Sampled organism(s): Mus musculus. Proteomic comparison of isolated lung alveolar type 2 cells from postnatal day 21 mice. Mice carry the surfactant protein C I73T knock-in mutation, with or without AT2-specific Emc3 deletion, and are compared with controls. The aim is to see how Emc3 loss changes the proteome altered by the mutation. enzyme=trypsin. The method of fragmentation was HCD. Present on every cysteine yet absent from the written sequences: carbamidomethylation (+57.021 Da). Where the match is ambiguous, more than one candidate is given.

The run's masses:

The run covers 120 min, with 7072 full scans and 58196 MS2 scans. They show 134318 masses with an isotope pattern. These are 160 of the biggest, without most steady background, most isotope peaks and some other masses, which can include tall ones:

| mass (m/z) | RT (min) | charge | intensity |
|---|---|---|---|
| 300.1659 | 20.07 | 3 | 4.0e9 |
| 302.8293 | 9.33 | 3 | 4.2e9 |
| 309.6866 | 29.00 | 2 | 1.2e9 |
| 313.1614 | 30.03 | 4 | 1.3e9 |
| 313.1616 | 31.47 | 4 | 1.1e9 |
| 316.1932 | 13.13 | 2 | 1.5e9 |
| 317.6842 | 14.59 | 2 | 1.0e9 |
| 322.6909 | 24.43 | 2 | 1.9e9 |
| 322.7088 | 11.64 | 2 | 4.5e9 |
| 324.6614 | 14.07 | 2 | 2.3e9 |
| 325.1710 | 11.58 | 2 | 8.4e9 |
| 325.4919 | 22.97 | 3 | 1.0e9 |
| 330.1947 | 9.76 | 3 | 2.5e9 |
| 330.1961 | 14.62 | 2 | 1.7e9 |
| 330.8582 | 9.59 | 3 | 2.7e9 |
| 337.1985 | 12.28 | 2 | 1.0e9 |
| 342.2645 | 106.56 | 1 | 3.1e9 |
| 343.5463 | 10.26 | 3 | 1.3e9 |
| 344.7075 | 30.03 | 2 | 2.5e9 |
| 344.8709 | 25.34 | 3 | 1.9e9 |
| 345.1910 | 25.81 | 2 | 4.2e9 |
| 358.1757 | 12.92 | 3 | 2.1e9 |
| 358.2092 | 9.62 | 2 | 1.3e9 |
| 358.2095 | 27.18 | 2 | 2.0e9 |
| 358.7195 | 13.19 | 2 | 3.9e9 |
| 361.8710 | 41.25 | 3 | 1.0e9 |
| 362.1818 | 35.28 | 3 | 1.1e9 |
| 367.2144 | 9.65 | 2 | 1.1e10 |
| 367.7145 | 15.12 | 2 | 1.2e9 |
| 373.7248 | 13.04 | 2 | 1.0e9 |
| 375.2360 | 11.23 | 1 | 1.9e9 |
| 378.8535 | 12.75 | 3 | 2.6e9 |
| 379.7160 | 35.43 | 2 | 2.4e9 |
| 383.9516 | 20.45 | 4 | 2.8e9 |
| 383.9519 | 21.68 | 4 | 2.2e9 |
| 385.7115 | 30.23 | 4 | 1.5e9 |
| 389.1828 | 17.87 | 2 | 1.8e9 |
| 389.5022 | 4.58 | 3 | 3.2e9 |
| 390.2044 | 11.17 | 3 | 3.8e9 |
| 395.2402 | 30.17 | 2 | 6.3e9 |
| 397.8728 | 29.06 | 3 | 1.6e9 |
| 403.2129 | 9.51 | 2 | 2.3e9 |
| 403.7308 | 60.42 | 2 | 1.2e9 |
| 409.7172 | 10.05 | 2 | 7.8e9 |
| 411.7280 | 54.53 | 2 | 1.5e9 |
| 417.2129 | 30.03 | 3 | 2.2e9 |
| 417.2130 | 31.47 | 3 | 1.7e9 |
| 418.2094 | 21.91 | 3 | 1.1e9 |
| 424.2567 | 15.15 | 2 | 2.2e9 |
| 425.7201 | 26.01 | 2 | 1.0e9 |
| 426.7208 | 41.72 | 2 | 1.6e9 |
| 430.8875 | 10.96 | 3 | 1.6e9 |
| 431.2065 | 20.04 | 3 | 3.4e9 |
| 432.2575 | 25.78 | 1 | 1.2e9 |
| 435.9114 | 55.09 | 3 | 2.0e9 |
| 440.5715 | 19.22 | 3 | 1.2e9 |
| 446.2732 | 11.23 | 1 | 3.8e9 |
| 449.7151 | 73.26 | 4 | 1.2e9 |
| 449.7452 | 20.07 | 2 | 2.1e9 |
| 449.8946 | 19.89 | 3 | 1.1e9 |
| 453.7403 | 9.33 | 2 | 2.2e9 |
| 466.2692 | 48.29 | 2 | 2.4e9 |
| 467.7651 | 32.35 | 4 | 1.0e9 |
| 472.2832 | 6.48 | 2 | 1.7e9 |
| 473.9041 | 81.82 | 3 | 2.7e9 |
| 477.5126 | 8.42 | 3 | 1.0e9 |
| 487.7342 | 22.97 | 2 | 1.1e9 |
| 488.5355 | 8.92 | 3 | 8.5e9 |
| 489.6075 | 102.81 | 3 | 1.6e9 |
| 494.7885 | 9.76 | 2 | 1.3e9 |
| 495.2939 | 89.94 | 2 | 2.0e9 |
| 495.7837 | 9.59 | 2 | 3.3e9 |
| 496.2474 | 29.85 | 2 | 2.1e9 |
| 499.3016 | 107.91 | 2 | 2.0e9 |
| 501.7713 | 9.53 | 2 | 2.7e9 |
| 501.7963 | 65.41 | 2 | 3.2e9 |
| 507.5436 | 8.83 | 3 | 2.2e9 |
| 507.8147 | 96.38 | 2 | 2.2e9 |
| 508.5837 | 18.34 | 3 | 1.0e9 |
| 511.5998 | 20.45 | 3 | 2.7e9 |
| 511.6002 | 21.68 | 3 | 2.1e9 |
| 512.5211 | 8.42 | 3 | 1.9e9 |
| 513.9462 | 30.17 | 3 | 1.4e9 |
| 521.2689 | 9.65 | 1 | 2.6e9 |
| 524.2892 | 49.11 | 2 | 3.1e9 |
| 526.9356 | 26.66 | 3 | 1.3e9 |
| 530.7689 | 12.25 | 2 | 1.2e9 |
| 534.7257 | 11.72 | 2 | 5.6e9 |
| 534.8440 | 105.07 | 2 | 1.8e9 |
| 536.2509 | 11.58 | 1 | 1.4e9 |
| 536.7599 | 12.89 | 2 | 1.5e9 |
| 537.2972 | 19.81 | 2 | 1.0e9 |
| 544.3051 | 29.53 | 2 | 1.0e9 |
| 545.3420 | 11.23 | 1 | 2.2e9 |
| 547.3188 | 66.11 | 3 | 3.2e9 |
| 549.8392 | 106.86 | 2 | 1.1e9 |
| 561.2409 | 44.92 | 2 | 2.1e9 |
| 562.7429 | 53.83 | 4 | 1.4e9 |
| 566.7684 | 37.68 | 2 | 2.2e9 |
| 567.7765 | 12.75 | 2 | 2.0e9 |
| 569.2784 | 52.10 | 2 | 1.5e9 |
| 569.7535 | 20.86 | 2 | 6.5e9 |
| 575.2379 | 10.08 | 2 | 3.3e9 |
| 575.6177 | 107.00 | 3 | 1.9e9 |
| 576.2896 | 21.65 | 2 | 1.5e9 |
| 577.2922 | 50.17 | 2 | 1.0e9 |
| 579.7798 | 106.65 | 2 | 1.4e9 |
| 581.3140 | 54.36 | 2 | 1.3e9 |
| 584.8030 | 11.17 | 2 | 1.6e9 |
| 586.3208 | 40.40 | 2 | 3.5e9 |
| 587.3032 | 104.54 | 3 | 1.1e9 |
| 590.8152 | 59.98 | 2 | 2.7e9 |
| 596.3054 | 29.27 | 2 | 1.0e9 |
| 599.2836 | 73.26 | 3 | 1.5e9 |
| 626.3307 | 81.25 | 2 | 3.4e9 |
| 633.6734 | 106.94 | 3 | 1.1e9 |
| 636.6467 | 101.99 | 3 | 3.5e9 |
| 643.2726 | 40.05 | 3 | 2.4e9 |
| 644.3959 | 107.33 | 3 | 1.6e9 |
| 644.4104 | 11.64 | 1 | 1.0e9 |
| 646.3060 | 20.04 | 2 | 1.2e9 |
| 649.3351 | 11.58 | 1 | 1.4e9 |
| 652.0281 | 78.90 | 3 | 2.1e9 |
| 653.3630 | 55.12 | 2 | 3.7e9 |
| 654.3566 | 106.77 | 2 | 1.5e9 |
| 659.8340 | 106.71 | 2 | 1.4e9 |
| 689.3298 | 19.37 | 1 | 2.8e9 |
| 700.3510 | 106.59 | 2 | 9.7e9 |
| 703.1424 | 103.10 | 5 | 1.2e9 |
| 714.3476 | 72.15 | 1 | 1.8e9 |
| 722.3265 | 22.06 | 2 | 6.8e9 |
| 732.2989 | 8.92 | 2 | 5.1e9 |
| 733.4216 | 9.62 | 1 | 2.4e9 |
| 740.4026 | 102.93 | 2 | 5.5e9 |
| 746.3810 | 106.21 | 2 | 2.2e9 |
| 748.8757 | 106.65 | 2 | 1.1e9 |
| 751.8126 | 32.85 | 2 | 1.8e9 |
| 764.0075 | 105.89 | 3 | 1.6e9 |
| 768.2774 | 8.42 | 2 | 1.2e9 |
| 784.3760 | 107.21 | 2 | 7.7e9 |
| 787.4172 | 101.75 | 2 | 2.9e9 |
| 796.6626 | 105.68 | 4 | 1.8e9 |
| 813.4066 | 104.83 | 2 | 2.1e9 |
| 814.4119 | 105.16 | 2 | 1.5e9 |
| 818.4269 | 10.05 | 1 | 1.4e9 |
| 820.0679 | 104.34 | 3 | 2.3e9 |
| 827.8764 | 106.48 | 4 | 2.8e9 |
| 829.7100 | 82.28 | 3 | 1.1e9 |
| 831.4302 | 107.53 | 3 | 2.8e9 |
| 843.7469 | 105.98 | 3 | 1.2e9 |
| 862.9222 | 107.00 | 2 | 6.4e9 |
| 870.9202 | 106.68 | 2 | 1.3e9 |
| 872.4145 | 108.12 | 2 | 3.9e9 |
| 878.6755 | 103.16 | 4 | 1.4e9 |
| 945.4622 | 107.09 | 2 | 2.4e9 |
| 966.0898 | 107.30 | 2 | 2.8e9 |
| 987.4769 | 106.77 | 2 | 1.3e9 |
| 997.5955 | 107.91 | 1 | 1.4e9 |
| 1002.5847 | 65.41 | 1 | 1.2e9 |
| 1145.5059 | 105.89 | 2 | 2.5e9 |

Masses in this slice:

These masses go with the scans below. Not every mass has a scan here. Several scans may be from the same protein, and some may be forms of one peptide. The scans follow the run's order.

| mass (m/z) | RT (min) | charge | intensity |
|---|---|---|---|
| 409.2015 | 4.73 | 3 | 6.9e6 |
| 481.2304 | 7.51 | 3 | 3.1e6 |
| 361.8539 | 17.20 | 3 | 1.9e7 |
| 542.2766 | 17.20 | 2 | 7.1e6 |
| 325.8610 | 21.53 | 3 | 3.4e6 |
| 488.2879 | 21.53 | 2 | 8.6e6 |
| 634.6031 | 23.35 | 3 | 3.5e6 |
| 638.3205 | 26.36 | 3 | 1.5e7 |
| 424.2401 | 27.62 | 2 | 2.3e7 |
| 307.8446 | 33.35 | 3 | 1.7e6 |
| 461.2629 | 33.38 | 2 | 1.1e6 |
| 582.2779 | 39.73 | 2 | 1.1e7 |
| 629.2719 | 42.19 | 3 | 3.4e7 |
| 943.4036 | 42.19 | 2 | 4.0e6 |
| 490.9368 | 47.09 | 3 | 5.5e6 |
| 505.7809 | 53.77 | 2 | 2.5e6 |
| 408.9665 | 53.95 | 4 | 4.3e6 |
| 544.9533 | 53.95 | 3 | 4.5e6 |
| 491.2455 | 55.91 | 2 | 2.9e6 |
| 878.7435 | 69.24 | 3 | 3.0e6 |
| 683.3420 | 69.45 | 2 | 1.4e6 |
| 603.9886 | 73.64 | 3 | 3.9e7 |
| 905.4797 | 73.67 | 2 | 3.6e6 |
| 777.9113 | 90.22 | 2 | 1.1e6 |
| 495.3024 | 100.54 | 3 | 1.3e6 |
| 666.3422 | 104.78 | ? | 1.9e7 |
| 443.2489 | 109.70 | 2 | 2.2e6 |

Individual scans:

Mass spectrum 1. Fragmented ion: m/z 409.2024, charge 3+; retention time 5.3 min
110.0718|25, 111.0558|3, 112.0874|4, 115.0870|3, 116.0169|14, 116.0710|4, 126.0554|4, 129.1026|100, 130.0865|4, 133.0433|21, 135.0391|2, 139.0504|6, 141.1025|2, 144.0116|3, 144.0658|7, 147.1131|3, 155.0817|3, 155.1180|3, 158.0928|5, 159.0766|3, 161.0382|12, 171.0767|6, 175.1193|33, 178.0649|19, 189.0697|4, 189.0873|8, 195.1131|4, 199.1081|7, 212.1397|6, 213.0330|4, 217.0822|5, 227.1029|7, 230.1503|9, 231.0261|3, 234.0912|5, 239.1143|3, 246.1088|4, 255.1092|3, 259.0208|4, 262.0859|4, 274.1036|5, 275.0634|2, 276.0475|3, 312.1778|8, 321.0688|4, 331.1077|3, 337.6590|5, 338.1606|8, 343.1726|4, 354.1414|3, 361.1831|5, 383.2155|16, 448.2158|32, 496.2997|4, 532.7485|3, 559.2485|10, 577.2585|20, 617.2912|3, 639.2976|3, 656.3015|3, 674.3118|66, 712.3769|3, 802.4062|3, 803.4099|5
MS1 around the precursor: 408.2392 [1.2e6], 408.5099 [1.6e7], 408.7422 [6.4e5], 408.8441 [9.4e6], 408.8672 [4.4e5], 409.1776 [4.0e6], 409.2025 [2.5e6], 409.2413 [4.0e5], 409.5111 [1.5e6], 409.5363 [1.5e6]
Fragment annotation: 175.1193 y1, 361.1831 y3, 448.2158 y4, 158.0928 y1-NH3, 343.1726 y3-H2O, 110.0718 Imm-H, 112.0874 Imm-R-NH3
Putative peptide: KHTPEAGGSGQ(deam)R, probability 45% or anything else, probability 55%
Protein: A-kinase anchor protein 5 (Akap5, D3YVF0), if the peptide is right

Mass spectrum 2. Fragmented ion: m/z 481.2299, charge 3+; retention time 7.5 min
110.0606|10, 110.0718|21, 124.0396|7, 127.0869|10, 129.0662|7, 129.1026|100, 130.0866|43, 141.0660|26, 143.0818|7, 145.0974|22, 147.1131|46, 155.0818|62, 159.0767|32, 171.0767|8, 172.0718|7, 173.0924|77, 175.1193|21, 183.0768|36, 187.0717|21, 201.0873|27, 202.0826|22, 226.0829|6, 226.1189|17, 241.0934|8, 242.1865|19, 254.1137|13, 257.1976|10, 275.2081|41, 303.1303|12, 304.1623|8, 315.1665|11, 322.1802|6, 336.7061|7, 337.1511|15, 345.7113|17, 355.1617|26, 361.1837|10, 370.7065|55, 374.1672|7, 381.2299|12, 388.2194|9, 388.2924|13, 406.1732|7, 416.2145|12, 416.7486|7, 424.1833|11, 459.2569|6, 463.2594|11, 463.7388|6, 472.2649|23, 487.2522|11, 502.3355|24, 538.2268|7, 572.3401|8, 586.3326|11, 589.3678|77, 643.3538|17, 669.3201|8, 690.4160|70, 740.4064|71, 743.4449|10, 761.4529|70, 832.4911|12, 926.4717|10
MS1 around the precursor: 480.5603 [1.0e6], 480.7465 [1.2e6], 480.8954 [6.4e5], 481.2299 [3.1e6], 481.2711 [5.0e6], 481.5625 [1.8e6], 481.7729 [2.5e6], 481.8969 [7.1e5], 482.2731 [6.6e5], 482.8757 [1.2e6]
Fragment annotation: 175.1193 y1, 304.1623 y2, 361.1837 y3, 586.3326 y5, 643.3538 y6, 322.1802 y6++, 740.4064 y7, 370.7065 y7++, 926.4717 y9, 463.7388 y9++, 187.0717 b2, 159.0767 a2
Putative peptide: GENGSAGEPGPKGER, probability 99%
Protein: Pulmonary surfactant-associated protein D (Sftpd, P50404)
Further peaks fit a co-eluting peptide: EAATSNLKK, charge 2, m/z 481.27; its peaks: 147.1131 y1, 201.0873 b2, 275.2081 y2, 388.2924 y3, 502.3355 y4, 589.3678 y5, 690.4160 y6, 761.4529 y7, 832.4911 y8

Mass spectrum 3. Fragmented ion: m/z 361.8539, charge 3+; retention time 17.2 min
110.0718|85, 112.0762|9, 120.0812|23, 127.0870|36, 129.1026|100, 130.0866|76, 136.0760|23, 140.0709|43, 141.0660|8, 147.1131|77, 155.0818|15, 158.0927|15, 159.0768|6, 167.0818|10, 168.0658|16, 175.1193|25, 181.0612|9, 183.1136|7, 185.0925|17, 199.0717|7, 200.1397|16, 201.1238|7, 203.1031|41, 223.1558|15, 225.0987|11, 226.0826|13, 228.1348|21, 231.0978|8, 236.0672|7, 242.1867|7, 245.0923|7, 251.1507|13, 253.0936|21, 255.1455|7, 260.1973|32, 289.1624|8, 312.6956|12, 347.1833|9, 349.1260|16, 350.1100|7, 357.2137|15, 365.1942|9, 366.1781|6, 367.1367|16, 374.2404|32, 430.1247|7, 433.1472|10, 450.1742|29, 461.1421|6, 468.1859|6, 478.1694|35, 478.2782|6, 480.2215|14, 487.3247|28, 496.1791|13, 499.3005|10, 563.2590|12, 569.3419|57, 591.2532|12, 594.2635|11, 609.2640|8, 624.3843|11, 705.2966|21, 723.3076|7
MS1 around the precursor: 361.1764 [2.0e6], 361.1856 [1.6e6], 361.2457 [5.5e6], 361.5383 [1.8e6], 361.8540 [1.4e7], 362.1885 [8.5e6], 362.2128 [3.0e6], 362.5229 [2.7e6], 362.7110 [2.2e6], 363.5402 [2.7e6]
Fragment annotation: 147.1131 y1, 260.1973 y2, 374.2404 y3, 487.3247 y4, 624.3843 y5, 312.6956 y5++, 231.0978 b2, 129.1026 y1-H2O, 130.0866 y1-NH3, 242.1867 y2-H2O, 357.2137 y3-NH3, 203.1031 a2, 365.1942 int(HIN), 366.1781 int(DHI), 367.1367 int(NDH), 478.2782 int(HINL), 480.2215 int(NDHI), 496.1791 int(ENDH), 110.0718 Imm-H
Putative peptide: TENDHINLK, probability 99%
Protein: Small ubiquitin-related modifier 3 (Sumo3, Q9Z172)

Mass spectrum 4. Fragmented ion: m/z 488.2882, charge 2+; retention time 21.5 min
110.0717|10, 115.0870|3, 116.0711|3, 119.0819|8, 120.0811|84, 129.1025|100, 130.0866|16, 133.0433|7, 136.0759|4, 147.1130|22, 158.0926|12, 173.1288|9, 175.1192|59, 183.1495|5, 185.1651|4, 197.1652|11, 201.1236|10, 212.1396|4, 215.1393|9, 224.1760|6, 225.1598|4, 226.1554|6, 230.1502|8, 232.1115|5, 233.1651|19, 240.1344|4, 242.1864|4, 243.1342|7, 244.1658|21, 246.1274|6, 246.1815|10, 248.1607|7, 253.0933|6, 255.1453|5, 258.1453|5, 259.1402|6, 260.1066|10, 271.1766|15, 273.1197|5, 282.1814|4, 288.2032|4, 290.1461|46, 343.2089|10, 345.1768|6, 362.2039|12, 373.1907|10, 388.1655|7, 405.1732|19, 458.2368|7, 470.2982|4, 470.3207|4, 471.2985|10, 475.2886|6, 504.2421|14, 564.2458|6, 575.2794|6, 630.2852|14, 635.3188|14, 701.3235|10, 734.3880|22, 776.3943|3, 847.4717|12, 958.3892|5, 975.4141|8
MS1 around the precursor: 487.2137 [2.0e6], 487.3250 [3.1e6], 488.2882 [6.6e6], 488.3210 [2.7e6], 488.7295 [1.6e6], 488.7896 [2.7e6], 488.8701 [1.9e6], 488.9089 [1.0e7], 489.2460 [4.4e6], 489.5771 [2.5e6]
Fragment annotation: 147.1130 y1, 248.1607 y2, 362.2039 y3, 475.2886 y4, 635.3188 y5, 734.3880 y6, 847.4717 y7, 242.1864 b2, 129.1025 y1-H2O, 130.0866 y1-NH3, 230.1502 y2-H2O, 345.1768 y3-NH3, 224.1760 b2-H2O, 225.1598 b2-NH3, 133.0433 Imm-C(cam)
Putative peptide: KLVCLNTK, probability 99%
Protein: Prostaglandin G/H synthase 1 (Ptgs1, P22437)
Further peaks fit a co-eluting peptide: FLTKGDNNAVDDR, charge 3, m/z 488.91; its peaks: 175.1192 y1, 290.1461 y2, 405.1732 y3, 504.2421 y4, 575.2794 y5, 776.3943 b7, 975.4141 y9

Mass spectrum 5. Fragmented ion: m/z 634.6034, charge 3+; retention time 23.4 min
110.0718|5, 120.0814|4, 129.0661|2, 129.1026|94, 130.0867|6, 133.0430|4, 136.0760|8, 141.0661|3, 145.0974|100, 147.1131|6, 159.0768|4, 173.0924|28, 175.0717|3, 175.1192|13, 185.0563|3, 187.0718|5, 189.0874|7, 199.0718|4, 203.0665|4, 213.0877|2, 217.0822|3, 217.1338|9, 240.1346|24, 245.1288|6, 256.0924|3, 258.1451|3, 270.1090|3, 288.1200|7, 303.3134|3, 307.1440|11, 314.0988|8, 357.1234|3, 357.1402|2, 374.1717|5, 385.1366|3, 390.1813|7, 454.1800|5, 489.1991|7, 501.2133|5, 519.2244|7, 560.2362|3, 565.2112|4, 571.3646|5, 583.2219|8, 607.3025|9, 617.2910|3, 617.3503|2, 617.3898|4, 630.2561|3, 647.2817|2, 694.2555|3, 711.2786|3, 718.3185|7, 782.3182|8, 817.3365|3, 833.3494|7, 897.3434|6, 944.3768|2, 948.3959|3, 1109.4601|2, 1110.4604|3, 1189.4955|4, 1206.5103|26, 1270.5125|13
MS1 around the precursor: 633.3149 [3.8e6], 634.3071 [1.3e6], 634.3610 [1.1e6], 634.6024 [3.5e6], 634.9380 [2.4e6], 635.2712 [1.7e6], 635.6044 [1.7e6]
Fragment annotation: 147.1131 y1, 307.1440 y2, 454.1800 y3, 583.2219 y4, 711.2786 y5, 782.3182 y6, 897.3434 y7, 1270.5125 y10, 173.0924 b2, 288.1200 b3, 129.1026 y1-H2O, 130.0867 y1-NH3, 390.1813 y3-CH4SO, 519.2244 y4-CH4SO, 565.2112 y4-H2O, 647.2817 y5-CH4SO, 694.2555 y5-NH3, 718.3185 y6-CH4SO, 833.3494 y7-CH4SO, 1109.4601 y9-CH4SO, 1206.5103 y10-CH4SO, 270.1090 b3-H2O, 357.1402 b4-H2O, 145.0974 a2, 374.1717 int(PFE), 489.1991 int(PFED), 560.2362 int(PFEDA), 120.0814 Imm-F, 133.0430 Imm-C(cam), 1110.4604 y9-CH4SO iso1
Putative peptide: TADSEKPFEDAQEM(ox)CK, probability 99%
Protein: Pulmonary surfactant-associated protein D (Sftpd, P50404)

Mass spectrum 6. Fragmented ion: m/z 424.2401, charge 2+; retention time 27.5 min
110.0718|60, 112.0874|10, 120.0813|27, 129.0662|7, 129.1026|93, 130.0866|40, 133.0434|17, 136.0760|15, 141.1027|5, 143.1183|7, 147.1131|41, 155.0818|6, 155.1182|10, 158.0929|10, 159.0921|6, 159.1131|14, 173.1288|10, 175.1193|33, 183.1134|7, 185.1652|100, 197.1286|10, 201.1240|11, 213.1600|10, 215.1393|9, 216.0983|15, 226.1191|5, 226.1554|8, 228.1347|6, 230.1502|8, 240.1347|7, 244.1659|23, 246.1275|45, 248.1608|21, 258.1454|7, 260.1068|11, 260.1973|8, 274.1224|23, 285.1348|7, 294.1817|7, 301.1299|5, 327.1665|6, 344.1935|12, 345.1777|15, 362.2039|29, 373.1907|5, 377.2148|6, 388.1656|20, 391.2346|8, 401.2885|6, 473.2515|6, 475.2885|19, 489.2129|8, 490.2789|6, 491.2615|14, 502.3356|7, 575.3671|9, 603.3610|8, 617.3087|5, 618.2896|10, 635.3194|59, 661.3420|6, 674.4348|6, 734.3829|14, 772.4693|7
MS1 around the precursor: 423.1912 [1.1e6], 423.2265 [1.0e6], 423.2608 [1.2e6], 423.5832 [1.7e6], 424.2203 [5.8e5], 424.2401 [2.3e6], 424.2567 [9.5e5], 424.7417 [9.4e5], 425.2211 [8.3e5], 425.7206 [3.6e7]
Compared with scan 4, this peptide measures about 128.10 Da lighter. Shared peaks include that scan's y1, y2, y3, y4, y5 and y6.
Fragment annotation: 147.1131 y1, 248.1608 y2, 362.2039 y3, 475.2885 y4, 635.3194 y5, 734.3829 y6, 213.1600 b2, 373.1907 b3, 129.1026 y1-H2O, 130.0866 y1-NH3, 230.1502 y2-H2O, 344.1935 y3-H2O, 345.1777 y3-NH3, 617.3087 y5-H2O, 618.2896 y5-NH3, 185.1652 a2, 388.1656 int(CLN), 489.2129 int(CLNT), 133.0434 Imm-C(cam)
Putative peptide: LVCLNTK, probability 99%
Protein: Prostaglandin G/H synthase 1 (Ptgs1, P22437)

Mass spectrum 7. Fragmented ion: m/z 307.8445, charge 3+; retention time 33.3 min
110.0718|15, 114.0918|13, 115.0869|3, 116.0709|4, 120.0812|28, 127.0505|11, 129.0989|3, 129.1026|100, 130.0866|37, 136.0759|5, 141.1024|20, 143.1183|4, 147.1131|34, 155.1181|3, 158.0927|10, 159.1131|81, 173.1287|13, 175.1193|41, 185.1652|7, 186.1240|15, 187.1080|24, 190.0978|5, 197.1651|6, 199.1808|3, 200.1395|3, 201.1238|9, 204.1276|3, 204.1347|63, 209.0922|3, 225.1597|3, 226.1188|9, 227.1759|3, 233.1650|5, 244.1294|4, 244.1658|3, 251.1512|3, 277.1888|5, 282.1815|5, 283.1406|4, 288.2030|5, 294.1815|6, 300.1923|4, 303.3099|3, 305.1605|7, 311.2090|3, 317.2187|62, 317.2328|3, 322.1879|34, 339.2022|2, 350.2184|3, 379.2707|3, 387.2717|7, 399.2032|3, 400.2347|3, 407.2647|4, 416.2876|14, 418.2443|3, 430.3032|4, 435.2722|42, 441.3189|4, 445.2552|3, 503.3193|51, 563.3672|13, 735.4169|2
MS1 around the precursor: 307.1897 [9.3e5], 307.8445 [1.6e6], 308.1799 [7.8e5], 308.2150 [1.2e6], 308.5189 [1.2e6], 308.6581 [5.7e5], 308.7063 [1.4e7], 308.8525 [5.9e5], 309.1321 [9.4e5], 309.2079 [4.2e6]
Fragment annotation: 175.1193 y1, 322.1879 y2, 435.2722 y3, 563.3672 y4, 735.4169 y6, 187.1080 b2, 244.1294 b3, 158.0927 y1-NH3, 305.1605 y2-NH3, 418.2443 y3-NH3, 226.1188 b3-H2O, 159.1131 a2, 120.0812 Imm-F
Putative peptide: SVGDKIFR, probability 99%
Protein: Pulmonary surfactant-associated protein D (Sftpd, P50404)

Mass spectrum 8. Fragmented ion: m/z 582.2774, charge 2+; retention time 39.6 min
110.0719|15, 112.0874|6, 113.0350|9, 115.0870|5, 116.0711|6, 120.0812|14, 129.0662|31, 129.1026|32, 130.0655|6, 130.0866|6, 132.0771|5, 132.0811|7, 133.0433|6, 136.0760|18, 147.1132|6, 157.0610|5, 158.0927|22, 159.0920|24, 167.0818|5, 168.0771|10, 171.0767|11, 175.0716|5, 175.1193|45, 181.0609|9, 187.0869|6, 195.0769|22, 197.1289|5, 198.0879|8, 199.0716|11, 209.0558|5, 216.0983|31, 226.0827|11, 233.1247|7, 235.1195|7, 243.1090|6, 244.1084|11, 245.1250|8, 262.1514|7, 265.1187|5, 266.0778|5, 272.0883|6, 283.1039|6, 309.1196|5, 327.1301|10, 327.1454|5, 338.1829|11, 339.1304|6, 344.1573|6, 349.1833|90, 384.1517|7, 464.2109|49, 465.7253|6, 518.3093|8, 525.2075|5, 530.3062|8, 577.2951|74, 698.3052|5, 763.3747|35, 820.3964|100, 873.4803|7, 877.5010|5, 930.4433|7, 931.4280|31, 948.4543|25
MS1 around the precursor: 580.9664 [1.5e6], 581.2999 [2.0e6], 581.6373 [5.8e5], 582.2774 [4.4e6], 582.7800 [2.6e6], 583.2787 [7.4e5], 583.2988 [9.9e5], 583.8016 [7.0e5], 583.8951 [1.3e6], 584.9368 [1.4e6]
Fragment annotation: 175.1193 y1, 262.1514 y2, 349.1833 y3, 464.2109 y4, 577.2951 y5, 763.3747 y6, 820.3964 y7, 948.4543 y8, 216.0983 b2, 344.1573 b3, 158.0927 y1-NH3, 245.1250 y2-NH3, 930.4433 y8-H2O, 931.4280 y8-NH3, 465.7253 y8-H2O++, 198.0879 b2-H2O, 199.0716 b2-NH3, 327.1301 b3-NH3, 384.1517 b4-NH3, 157.0610 int(SS-H2O), 175.0716 int(SS), 243.1090 int(NQ), 244.1084 int(GW), 112.0874 Imm-R-NH3, 159.0920 Imm-W
Putative peptide: TNQGWLDSSR, probability 99%
Protein: Fermitin family homolog 2 (Fermt2, Q8CIB5)

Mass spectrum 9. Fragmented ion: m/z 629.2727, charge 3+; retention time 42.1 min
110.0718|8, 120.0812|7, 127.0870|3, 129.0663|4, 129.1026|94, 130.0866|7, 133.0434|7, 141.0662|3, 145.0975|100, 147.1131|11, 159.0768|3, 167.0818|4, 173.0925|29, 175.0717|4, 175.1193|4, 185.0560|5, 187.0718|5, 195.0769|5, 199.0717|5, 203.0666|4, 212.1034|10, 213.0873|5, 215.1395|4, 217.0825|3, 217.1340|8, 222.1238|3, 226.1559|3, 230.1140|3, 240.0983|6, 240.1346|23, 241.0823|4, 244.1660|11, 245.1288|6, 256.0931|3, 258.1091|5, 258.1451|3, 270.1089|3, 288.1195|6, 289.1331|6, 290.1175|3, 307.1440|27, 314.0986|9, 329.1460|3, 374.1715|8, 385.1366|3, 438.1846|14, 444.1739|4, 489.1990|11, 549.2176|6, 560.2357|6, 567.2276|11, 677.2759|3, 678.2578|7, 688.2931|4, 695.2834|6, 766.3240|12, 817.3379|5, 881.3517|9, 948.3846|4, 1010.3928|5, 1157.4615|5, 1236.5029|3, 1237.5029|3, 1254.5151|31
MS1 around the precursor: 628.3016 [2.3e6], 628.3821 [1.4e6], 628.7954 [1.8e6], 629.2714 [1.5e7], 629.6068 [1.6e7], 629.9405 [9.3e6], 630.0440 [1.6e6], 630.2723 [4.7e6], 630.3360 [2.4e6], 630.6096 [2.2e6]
Against scan 5, this peptide measures about 15.99 Da lighter. Shared peaks include that scan's b2, b3, y1 and y2. Shifted by that mass: scan 5's y3 to 438.1846, y4 to 567.2276, y5 to 695.2834, y6 to 766.3240, y7 to 881.3517.
Fragment annotation: 147.1131 y1, 307.1440 y2, 438.1846 y3, 567.2276 y4, 695.2834 y5, 766.3240 y6, 881.3517 y7, 1010.3928 y8, 1157.4615 y9, 1254.5151 y10, 173.0925 b2, 288.1195 b3, 129.1026 y1-H2O, 130.0866 y1-NH3, 289.1331 y2-H2O, 290.1175 y2-NH3, 549.2176 y4-H2O, 677.2759 y5-H2O, 678.2578 y5-NH3, 1236.5029 y10-H2O, 270.1089 b3-H2O, 145.0975 a2, 159.0768 int(AD-CO), 175.0717 int(DS-CO), 185.0560 int(DS-H2O), 187.0718 int(AD), 199.0717 int(SE-H2O), 203.0666 int(DS), 217.0825 int(SE), 217.1340 int(PF-CO), 226.1559 int(KP), 230.1140 int(QE-CO), 240.0983 int(QE-H2O), 240.1346 int(EK-H2O), 245.1288 int(PF), 258.1091 int(QE), 258.1451 int(EK), 329.1460 int(AQE), 374.1715 int(PFE), 444.1739 int(EDAQ), 489.1990 int(PFED), 560.2357 int(PFEDA), 688.2931 int(PFEDAQ), 120.0812 Imm-F, 133.0434 Imm-C(cam), 1237.5029 y10-H2O iso1
Putative peptide: TADSEKPFEDAQEMCK, probability 99%
Protein: Pulmonary surfactant-associated protein D (Sftpd, P50404)

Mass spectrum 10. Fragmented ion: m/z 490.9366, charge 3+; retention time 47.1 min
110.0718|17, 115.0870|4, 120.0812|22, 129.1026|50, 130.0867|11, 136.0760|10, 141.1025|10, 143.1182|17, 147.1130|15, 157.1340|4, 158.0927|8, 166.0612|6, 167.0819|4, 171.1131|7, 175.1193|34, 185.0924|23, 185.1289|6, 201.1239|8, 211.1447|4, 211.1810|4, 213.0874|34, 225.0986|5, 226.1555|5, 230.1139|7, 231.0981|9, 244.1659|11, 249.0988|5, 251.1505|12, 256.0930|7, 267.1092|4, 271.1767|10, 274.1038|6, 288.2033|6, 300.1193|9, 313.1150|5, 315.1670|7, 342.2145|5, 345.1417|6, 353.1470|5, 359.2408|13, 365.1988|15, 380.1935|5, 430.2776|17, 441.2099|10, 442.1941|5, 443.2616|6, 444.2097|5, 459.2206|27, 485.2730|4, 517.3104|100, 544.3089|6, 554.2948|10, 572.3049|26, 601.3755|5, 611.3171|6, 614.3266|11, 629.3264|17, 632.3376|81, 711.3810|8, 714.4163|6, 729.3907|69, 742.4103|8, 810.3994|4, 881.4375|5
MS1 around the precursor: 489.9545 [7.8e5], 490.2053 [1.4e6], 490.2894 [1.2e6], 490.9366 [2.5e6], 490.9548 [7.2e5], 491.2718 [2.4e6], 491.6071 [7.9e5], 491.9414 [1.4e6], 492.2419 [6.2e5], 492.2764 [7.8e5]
Fragment annotation: 175.1193 y1, 288.2033 y2, 359.2408 y3, 430.2776 y4, 517.3104 y5, 632.3376 y6, 729.3907 y7, 365.1988 y7++, 171.1131 b2, 485.2730 b5, 572.3049 b6, 629.3264 b7, 315.1670 b7++, 742.4103 b8, 158.0927 y1-NH3, 271.1767 y2-NH3, 342.2145 y3-NH3, 614.3266 y6-H2O, 711.3810 y7-H2O, 141.1025 b3-H2O++, 554.2948 b6-H2O, 611.3171 b7-H2O, 143.1182 a2, 544.3089 a6, 714.4163 a8, 157.1340 int(AL-CO), 185.0924 int(PD-CO), 185.1289 int(AL), 211.1447 int(LP), 213.0874 int(PD), 230.1139 int(SAA), 256.0930 int(GES-H2O), 274.1038 int(GES), 300.1193 int(PDS), 345.1417 int(DSAA), 442.1941 int(PDSAA)
Putative peptide: GIKGESGLPDSAALR, probability 99%
Protein: Pulmonary surfactant-associated protein D (Sftpd, P50404)

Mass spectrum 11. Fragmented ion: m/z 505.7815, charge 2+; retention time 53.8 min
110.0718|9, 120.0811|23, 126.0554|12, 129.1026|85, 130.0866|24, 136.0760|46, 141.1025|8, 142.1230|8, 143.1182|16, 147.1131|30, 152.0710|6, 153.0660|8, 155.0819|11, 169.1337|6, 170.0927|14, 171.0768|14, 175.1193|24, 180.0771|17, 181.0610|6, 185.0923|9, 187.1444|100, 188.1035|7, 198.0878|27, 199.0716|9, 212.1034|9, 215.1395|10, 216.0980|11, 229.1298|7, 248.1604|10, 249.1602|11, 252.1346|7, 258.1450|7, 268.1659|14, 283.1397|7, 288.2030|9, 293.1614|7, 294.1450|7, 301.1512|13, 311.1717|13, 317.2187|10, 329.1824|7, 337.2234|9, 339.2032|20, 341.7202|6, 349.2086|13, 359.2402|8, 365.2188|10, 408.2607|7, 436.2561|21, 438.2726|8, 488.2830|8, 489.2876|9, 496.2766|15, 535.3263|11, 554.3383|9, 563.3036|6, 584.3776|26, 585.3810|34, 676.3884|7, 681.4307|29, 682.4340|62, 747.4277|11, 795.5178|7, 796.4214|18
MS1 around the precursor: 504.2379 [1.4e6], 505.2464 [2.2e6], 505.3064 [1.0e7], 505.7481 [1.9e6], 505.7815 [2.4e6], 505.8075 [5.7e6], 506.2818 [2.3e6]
Fragment annotation: 147.1131 y1, 248.1604 y2, 349.2086 y3, 496.2766 y4, 796.4214 y7, 215.1395 b2, 329.1824 b3, 129.1026 y1-H2O, 130.0866 y1-NH3, 311.1717 b3-H2O, 187.1444 a2, 283.1397 int(NSV-H2O), 301.1512 int(NSV), 120.0811 Imm-F
Putative peptide: TLNSVFTTK, probability 99%
Protein: Zinc finger CCCH-type antiviral protein 1 (Zc3hav1, Q3UPF5)

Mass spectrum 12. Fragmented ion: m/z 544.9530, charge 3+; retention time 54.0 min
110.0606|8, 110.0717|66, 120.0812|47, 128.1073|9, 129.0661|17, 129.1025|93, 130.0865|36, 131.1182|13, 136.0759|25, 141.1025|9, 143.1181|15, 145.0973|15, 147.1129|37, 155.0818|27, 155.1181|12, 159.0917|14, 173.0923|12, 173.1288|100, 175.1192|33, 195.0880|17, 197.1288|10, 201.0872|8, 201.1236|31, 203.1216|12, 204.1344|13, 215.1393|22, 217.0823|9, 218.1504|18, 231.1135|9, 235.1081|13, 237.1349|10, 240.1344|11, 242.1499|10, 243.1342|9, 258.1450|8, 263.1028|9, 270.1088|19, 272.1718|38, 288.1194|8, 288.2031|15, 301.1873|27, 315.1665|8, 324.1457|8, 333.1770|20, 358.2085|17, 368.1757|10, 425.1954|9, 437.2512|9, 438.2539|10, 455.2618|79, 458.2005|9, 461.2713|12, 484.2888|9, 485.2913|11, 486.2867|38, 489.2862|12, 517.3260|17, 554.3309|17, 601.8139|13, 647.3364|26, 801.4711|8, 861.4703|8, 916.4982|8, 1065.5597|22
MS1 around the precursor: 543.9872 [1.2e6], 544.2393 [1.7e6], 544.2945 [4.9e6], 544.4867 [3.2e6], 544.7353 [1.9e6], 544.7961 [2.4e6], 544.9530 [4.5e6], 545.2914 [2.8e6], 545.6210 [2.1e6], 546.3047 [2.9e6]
Fragment annotation: 147.1129 y1, 333.1770 y3, 461.2713 y4, 647.3364 y6, 861.4703 y8, 1065.5597 y10, 601.8139 y11++, 201.1236 b2, 129.1025 y1-H2O, 130.0865 y1-NH3, 258.1450 y2-H2O, 315.1665 y3-H2O, 173.1288 a2, 368.1757 int(MVH), 425.1954 int(MVHG), 110.0717 Imm-H, 120.0812 Imm-F
Putative peptide: TVMVHGFTLGEKGEK, probability 99%
Protein: Isoleucine--tRNA ligase, mitochondrial (Iars2, Q8BIJ6)
Further peaks fit a co-eluting peptide: ATDFVVPGPGK, charge 2, m/z 544.29; its peaks: 173.0923 b2, 204.1344 y2, 288.1194 b3, 301.1873 y3, 358.2085 y4, 455.2618 y5, 554.3309 y6

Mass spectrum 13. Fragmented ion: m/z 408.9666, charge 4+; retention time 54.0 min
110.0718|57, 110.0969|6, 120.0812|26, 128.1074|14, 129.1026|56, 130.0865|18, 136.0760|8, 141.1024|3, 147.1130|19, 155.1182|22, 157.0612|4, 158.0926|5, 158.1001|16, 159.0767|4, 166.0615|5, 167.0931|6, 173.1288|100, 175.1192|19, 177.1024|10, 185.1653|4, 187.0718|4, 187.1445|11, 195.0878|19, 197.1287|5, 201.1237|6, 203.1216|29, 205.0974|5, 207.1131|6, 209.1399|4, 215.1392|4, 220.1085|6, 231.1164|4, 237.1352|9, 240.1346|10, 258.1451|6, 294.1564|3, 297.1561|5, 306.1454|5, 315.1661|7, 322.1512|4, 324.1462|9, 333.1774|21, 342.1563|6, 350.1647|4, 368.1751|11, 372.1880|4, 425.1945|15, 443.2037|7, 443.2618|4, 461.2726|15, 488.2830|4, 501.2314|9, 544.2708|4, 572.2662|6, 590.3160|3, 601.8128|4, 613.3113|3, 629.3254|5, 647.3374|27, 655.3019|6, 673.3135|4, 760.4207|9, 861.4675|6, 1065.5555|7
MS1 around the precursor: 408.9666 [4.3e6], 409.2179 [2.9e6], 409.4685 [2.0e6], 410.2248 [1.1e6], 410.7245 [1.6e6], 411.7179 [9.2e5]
Same neutral mass as scan 12, in a different charge state and at about the same time. Recurring here: that scan's b2, y1, y3, y4, y6, y8, y10 and y11++.
Fragment annotation: 147.1130 y1, 333.1774 y3, 167.0931 y3++, 461.2726 y4, 590.3160 y5, 647.3374 y6, 760.4207 y7, 861.4675 y8, 1065.5555 y10, 601.8128 y11++, 201.1237 b2, 129.1026 y1-H2O, 130.0865 y1-NH3, 258.1451 y2-H2O, 315.1661 y3-H2O, 443.2618 y4-H2O, 629.3254 y6-H2O, 173.1288 a2, 159.0767 int(GE-CO), 177.1024 int(GF-CO), 187.0718 int(GE), 187.1445 int(TL-CO), 195.0878 int(HG), 197.1287 int(TL-H2O), 203.1216 int(VM-CO), 205.0974 int(GF), 209.1399 int(VH-CO), 215.1392 int(TL), 231.1164 int(VM), 237.1352 int(VH), 294.1564 int(VHG), 306.1454 int(GFT), 342.1563 int(HGF), 368.1751 int(MVH), 372.1880 int(GEKG), 425.1945 int(MVHG), 443.2037 int(HGFT), 110.0718 Imm-H, 120.0812 Imm-F
Putative peptide: TVMVHGFTLGEKGEK, probability 99%
Protein: Isoleucine--tRNA ligase, mitochondrial (Iars2, Q8BIJ6)

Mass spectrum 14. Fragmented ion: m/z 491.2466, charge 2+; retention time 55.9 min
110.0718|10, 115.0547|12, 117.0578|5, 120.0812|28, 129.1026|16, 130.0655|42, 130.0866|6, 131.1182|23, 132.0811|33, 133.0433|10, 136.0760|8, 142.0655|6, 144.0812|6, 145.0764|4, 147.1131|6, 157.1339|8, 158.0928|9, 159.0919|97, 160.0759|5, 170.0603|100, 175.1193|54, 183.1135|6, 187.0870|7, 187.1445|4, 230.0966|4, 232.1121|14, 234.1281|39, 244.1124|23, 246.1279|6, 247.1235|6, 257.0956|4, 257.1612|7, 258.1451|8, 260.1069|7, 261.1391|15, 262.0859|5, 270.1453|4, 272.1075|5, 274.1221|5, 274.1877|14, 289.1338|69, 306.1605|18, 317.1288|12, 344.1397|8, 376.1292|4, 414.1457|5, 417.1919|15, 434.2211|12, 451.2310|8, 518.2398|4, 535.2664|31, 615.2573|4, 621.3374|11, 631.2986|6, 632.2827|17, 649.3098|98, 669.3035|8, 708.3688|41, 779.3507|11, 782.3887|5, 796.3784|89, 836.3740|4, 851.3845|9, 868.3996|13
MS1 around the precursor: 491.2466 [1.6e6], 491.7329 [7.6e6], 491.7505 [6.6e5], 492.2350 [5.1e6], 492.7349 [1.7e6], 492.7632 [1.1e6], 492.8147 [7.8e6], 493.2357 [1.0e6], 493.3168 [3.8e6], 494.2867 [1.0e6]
Fragment annotation: 175.1193 y1, 451.2310 y3, 621.3374 y5, 708.3688 y6, 868.3996 y7, 274.1221 b2, 158.0928 y1-NH3, 246.1279 a2, 120.0812 Imm-F, 133.0433 Imm-C(cam)
Putative peptide: LCSGLFER, probability 99%
Protein: Kinesin family member 13B (Kif13b, A0A286YCV9)

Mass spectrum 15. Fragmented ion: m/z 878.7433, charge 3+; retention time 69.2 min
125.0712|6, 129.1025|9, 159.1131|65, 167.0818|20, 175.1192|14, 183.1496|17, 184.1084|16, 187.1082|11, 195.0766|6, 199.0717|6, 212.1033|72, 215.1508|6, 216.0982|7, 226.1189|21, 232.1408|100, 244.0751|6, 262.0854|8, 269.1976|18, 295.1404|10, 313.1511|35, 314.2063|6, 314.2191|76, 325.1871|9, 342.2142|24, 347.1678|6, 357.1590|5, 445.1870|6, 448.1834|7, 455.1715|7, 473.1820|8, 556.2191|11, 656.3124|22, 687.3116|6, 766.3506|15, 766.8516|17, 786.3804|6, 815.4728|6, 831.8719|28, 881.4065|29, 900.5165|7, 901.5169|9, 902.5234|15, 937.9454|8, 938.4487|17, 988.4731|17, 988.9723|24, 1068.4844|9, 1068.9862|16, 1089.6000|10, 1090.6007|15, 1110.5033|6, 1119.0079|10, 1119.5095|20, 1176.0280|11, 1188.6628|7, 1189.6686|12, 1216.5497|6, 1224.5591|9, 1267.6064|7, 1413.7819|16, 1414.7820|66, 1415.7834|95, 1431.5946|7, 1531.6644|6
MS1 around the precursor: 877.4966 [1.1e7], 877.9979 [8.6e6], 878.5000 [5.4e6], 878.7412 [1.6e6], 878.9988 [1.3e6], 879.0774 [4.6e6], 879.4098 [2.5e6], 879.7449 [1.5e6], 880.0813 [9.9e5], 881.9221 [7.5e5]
Fragment annotation: 175.1192 y1, 232.1408 y2, 347.1678 y3, 766.3506 y14++, 831.8719 y15++, 881.4065 y16++, 937.9454 y17++, 988.4731 y18++, 1068.4844 y19++, 1119.0079 y20++, 1176.0280 y21++, 1224.5591 y22++, 187.1082 b2, 656.3124 y6-NH3, 1267.6064 y12-NH3, 1110.5033 y20-NH3++, 159.1131 a2, 295.1404 int(PNT-H2O), 313.1511 int(PNT), 314.2063 int(TLV), 473.1820 int(PNTC), 687.3116 int(PNTCTL), 766.8516 y14++ iso1, 938.4487 y17++ iso1, 988.9723 y18++ iso1, 1068.9862 y19++ iso1, 1119.5095 y20++ iso1
Putative peptide: SVPNTCTLVMCSPTENGLP(ox)GRDGR, probability 95%
Protein: Pulmonary surfactant-associated protein D (Sftpd, P50404)

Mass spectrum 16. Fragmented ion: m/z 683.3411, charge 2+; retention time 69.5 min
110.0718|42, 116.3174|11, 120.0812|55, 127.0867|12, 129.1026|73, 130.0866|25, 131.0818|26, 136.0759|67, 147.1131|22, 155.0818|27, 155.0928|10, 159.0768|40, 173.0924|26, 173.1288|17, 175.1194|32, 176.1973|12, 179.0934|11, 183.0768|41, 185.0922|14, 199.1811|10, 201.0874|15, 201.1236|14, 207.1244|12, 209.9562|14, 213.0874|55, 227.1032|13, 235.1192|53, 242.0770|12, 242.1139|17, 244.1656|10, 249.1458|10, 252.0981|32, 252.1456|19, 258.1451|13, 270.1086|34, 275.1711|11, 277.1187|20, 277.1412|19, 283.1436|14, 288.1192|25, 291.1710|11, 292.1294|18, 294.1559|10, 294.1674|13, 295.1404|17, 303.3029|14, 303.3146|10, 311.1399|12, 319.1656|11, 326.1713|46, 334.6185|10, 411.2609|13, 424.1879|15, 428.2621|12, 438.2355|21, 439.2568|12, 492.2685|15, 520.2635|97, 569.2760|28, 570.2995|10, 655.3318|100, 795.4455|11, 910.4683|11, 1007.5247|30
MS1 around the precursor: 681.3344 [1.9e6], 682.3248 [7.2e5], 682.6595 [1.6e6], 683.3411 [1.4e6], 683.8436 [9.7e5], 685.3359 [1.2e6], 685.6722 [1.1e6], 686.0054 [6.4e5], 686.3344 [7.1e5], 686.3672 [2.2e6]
Fragment annotation: 147.1131 y1, 275.1711 y2, 438.2355 y3, 569.2760 y4, 795.4455 y6, 910.4683 y7, 1007.5247 y8, 201.0874 b2, 288.1192 b3, 129.1026 y1-H2O, 130.0866 y1-NH3, 258.1451 y2-NH3, 183.0768 b2-H2O, 270.1086 b3-H2O, 173.0924 a2, 326.1713 int(PDL), 439.2568 int(PDLI), 570.2995 int(PDLIM), 136.0759 Imm-Y
Putative peptide: EASAPDLIMYQK, probability 99%
Protein: Outer dynein arm-docking complex subunit 1 (Odad1, Q3UX62)

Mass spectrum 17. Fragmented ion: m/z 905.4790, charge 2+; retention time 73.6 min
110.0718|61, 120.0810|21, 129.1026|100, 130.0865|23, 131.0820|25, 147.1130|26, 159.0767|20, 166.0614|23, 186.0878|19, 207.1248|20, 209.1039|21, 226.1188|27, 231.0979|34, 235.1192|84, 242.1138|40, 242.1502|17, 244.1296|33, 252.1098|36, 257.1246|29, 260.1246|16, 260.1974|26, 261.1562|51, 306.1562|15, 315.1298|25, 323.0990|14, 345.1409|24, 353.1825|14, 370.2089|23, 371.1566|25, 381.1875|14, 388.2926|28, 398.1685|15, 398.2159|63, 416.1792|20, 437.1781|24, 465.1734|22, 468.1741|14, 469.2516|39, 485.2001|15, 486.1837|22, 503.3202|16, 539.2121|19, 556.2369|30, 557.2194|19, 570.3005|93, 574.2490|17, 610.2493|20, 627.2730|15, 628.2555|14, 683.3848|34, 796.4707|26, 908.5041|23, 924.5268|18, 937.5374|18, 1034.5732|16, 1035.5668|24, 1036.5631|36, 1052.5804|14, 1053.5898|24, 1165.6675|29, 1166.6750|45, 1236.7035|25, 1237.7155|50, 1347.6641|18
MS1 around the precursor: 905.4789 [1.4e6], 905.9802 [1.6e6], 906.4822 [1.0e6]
Fragment annotation: 147.1130 y1, 261.1562 y2, 398.2159 y3, 469.2516 y4, 570.3005 y5, 683.3848 y6, 796.4707 y7, 924.5268 y8, 1052.5804 y9, 1165.6675 y10, 1236.7035 y11, 159.0767 b2, 260.1246 b3, 574.2490 b6, 129.1026 y1-H2O, 130.0865 y1-NH3, 244.1296 y2-NH3, 381.1875 y3-NH3, 1034.5732 y9-H2O, 1035.5668 y9-NH3, 242.1138 b3-H2O, 371.1566 b4-H2O, 485.2001 b5-H2O, 486.1837 b5-NH3, 556.2369 b6-H2O, 557.2194 b6-NH3, 627.2730 b7-H2O, 628.2555 b7-NH3, 131.0820 a2, 186.0878 int(NA), 209.1039 int(AH), 231.0979 int(TE), 242.1502 int(IQ), 252.1098 int(HN), 257.1246 int(QQ), 315.1298 int(ENA), 345.1409 int(TEN), 370.2089 int(IQQ), 416.1792 int(ATEN), 110.0718 Imm-H
Putative peptide: SATENAAIQQLITAHNK, probability 99%
Protein: Pulmonary surfactant-associated protein D (Sftpd, P50404)

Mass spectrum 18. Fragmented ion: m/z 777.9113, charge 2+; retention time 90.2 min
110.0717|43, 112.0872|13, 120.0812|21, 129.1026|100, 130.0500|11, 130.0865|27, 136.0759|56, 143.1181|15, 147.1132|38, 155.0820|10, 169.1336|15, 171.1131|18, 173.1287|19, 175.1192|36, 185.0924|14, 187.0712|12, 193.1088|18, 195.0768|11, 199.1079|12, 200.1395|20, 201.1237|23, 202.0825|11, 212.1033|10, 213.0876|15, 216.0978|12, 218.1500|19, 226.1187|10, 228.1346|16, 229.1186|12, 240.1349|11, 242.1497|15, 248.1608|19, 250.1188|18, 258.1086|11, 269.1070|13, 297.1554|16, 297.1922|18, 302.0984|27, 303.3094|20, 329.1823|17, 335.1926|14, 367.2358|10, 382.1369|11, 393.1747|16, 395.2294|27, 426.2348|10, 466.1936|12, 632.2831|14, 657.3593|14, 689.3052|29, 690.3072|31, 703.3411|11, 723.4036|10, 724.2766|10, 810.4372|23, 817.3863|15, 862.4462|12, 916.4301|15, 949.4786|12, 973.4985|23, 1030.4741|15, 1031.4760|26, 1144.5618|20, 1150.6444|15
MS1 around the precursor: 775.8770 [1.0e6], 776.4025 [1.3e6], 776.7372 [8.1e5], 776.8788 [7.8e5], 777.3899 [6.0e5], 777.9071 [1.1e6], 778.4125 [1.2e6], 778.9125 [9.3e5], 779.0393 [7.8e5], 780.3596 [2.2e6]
Fragment annotation: 175.1192 y1, 632.2831 y5, 689.3052 y6, 916.4301 y8, 1030.4741 y9, 171.1131 b2, 395.2294 b4-NH3, 143.1181 a2, 112.0872 Imm-R-NH3
Putative peptide: LGLQLNNLGPEACR, probability 90%
Protein: NLR family member X1 (Nlrx1, Q3TL44)

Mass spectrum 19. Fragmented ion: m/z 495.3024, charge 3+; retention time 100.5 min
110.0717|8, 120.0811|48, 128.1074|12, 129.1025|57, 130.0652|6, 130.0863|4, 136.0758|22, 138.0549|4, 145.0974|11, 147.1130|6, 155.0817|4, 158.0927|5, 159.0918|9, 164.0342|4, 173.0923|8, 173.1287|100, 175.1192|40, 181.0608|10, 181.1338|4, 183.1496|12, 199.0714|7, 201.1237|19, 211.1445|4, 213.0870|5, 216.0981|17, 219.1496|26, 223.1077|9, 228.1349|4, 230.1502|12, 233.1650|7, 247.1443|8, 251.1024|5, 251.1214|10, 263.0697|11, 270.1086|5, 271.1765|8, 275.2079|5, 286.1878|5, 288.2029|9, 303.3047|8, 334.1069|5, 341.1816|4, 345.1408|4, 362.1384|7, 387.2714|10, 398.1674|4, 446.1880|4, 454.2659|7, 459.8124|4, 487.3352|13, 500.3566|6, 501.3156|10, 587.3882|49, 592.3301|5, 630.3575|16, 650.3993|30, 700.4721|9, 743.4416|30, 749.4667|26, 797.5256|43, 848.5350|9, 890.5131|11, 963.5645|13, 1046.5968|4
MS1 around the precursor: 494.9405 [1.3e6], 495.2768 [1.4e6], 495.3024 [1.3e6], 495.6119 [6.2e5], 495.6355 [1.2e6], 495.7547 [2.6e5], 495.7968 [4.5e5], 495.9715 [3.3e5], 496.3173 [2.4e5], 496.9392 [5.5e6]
Fragment annotation: 175.1192 y1, 288.2029 y2, 387.2714 y3, 500.3566 y4, 587.3882 y5, 700.4721 y6, 797.5256 y7, 216.0981 b2, 345.1408 b3, 446.1880 b4, 158.0927 y1-NH3, 271.1765 y2-NH3, 199.0714 b2-NH3
Putative peptide: SQETKIPISLVLR, probability 99%
Protein: Serine/threonine-protein kinase OSR1 (Oxsr1, Q6P9R2)
Further peaks fit a co-eluting peptide: TVTAM(ox)DVVYALKR, charge 3, m/z 494.94; its peaks: 201.1237 b2, 487.3352 y4, 650.3993 y5, 749.4667 y6, 848.5350 y7, 963.5645 y8

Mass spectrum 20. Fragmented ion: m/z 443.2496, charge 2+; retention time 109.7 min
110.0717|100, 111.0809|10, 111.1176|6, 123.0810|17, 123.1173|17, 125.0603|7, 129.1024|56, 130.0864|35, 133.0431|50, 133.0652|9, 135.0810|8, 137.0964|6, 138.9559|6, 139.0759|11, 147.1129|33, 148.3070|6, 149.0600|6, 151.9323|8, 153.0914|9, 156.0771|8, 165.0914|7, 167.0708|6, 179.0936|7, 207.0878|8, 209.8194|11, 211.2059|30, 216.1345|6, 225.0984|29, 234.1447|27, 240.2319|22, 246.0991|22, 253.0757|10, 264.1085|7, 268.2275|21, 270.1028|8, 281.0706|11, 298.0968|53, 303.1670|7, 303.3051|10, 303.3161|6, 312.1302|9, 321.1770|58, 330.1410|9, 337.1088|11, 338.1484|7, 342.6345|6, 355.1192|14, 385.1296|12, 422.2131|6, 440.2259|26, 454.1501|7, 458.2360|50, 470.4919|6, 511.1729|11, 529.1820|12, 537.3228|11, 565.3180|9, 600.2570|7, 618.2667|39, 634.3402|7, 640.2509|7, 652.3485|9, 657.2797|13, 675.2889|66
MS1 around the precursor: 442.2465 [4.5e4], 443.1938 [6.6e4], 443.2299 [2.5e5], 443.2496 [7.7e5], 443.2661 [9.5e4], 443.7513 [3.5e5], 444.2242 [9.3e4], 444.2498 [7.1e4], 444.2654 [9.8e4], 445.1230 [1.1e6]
Fragment annotation: 147.1129 y1, 234.1447 y2, 321.1770 y3, 458.2360 y4, 565.3180 b5, 652.3485 b6, 129.1024 y1-H2O, 130.0864 y1-NH3, 216.1345 y2-H2O, 303.1670 y3-H2O, 440.2259 y4-H2O, 634.3402 b6-H2O, 537.3228 a5, 312.1302 int(HSS), 110.0717 Imm-H
Putative peptide: LRSAHSSK, probability 75% or anything else, probability 25%
Protein: Rho guanine nucleotide exchange factor 40 (Arhgef40, Q3UPH7), if the peptide is right

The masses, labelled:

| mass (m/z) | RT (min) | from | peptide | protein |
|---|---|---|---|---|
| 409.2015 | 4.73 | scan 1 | KHTPEAGGSGQ(deam)R (only a guess) | Akap5, if the peptide is right |
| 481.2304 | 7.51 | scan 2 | GENGSAGEPGPKGER | Sftpd |
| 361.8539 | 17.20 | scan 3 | TENDHINLK | Sumo3 |
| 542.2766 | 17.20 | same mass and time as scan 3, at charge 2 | TENDHINLK | Sumo3 |
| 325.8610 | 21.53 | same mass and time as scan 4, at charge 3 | KLVCLNTK | Ptgs1 |
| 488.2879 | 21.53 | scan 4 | KLVCLNTK | Ptgs1 |
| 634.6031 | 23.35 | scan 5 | TADSEKPFEDAQEM(ox)CK | Sftpd |
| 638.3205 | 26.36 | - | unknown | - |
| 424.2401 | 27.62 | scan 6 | LVCLNTK | Ptgs1 |
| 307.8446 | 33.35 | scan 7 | SVGDKIFR | Sftpd |
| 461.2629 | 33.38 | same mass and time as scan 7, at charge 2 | SVGDKIFR | Sftpd |
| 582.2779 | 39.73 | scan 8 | TNQGWLDSSR | Fermt2 |
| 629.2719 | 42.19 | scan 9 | TADSEKPFEDAQEMCK | Sftpd |
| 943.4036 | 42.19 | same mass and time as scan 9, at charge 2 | TADSEKPFEDAQEMCK | Sftpd |
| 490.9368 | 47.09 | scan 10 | GIKGESGLPDSAALR | Sftpd |
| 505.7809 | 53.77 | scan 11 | TLNSVFTTK | Zc3hav1 |
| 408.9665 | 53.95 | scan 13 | TVMVHGFTLGEKGEK | Iars2 |
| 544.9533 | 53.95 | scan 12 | TVMVHGFTLGEKGEK | Iars2 |
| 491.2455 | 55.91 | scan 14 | LCSGLFER | Kif13b |
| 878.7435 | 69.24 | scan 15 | SVPNTCTLVMCSPTENGLP(ox)GRDGR | Sftpd |
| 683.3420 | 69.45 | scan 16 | EASAPDLIMYQK | Odad1 |
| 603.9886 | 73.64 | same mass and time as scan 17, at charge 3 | SATENAAIQQLITAHNK | Sftpd |
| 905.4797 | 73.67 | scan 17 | SATENAAIQQLITAHNK | Sftpd |
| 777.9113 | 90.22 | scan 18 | LGLQLNNLGPEACR | Nlrx1 |
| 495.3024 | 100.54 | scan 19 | SQETKIPISLVLR | Oxsr1 |
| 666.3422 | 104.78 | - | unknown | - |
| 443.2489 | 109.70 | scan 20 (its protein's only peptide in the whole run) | LRSAHSSK (uncertain) | Arhgef40, if the peptide is right (rests on one peptide) |

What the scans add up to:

- Scans 2, 5, 7, 9, 10, 15 and 17: 6 peptides of Pulmonary surfactant-associated protein D (Sftpd, P50404). These scans cover residues 29-52, 87-101, 213-227, 258-281 and 292-308 of its 374 residues.
- Scans 4 and 6: 2 peptides of Prostaglandin G/H synthase 1 (Ptgs1, P22437). These scans cover residues 568-575 of its 602 residues.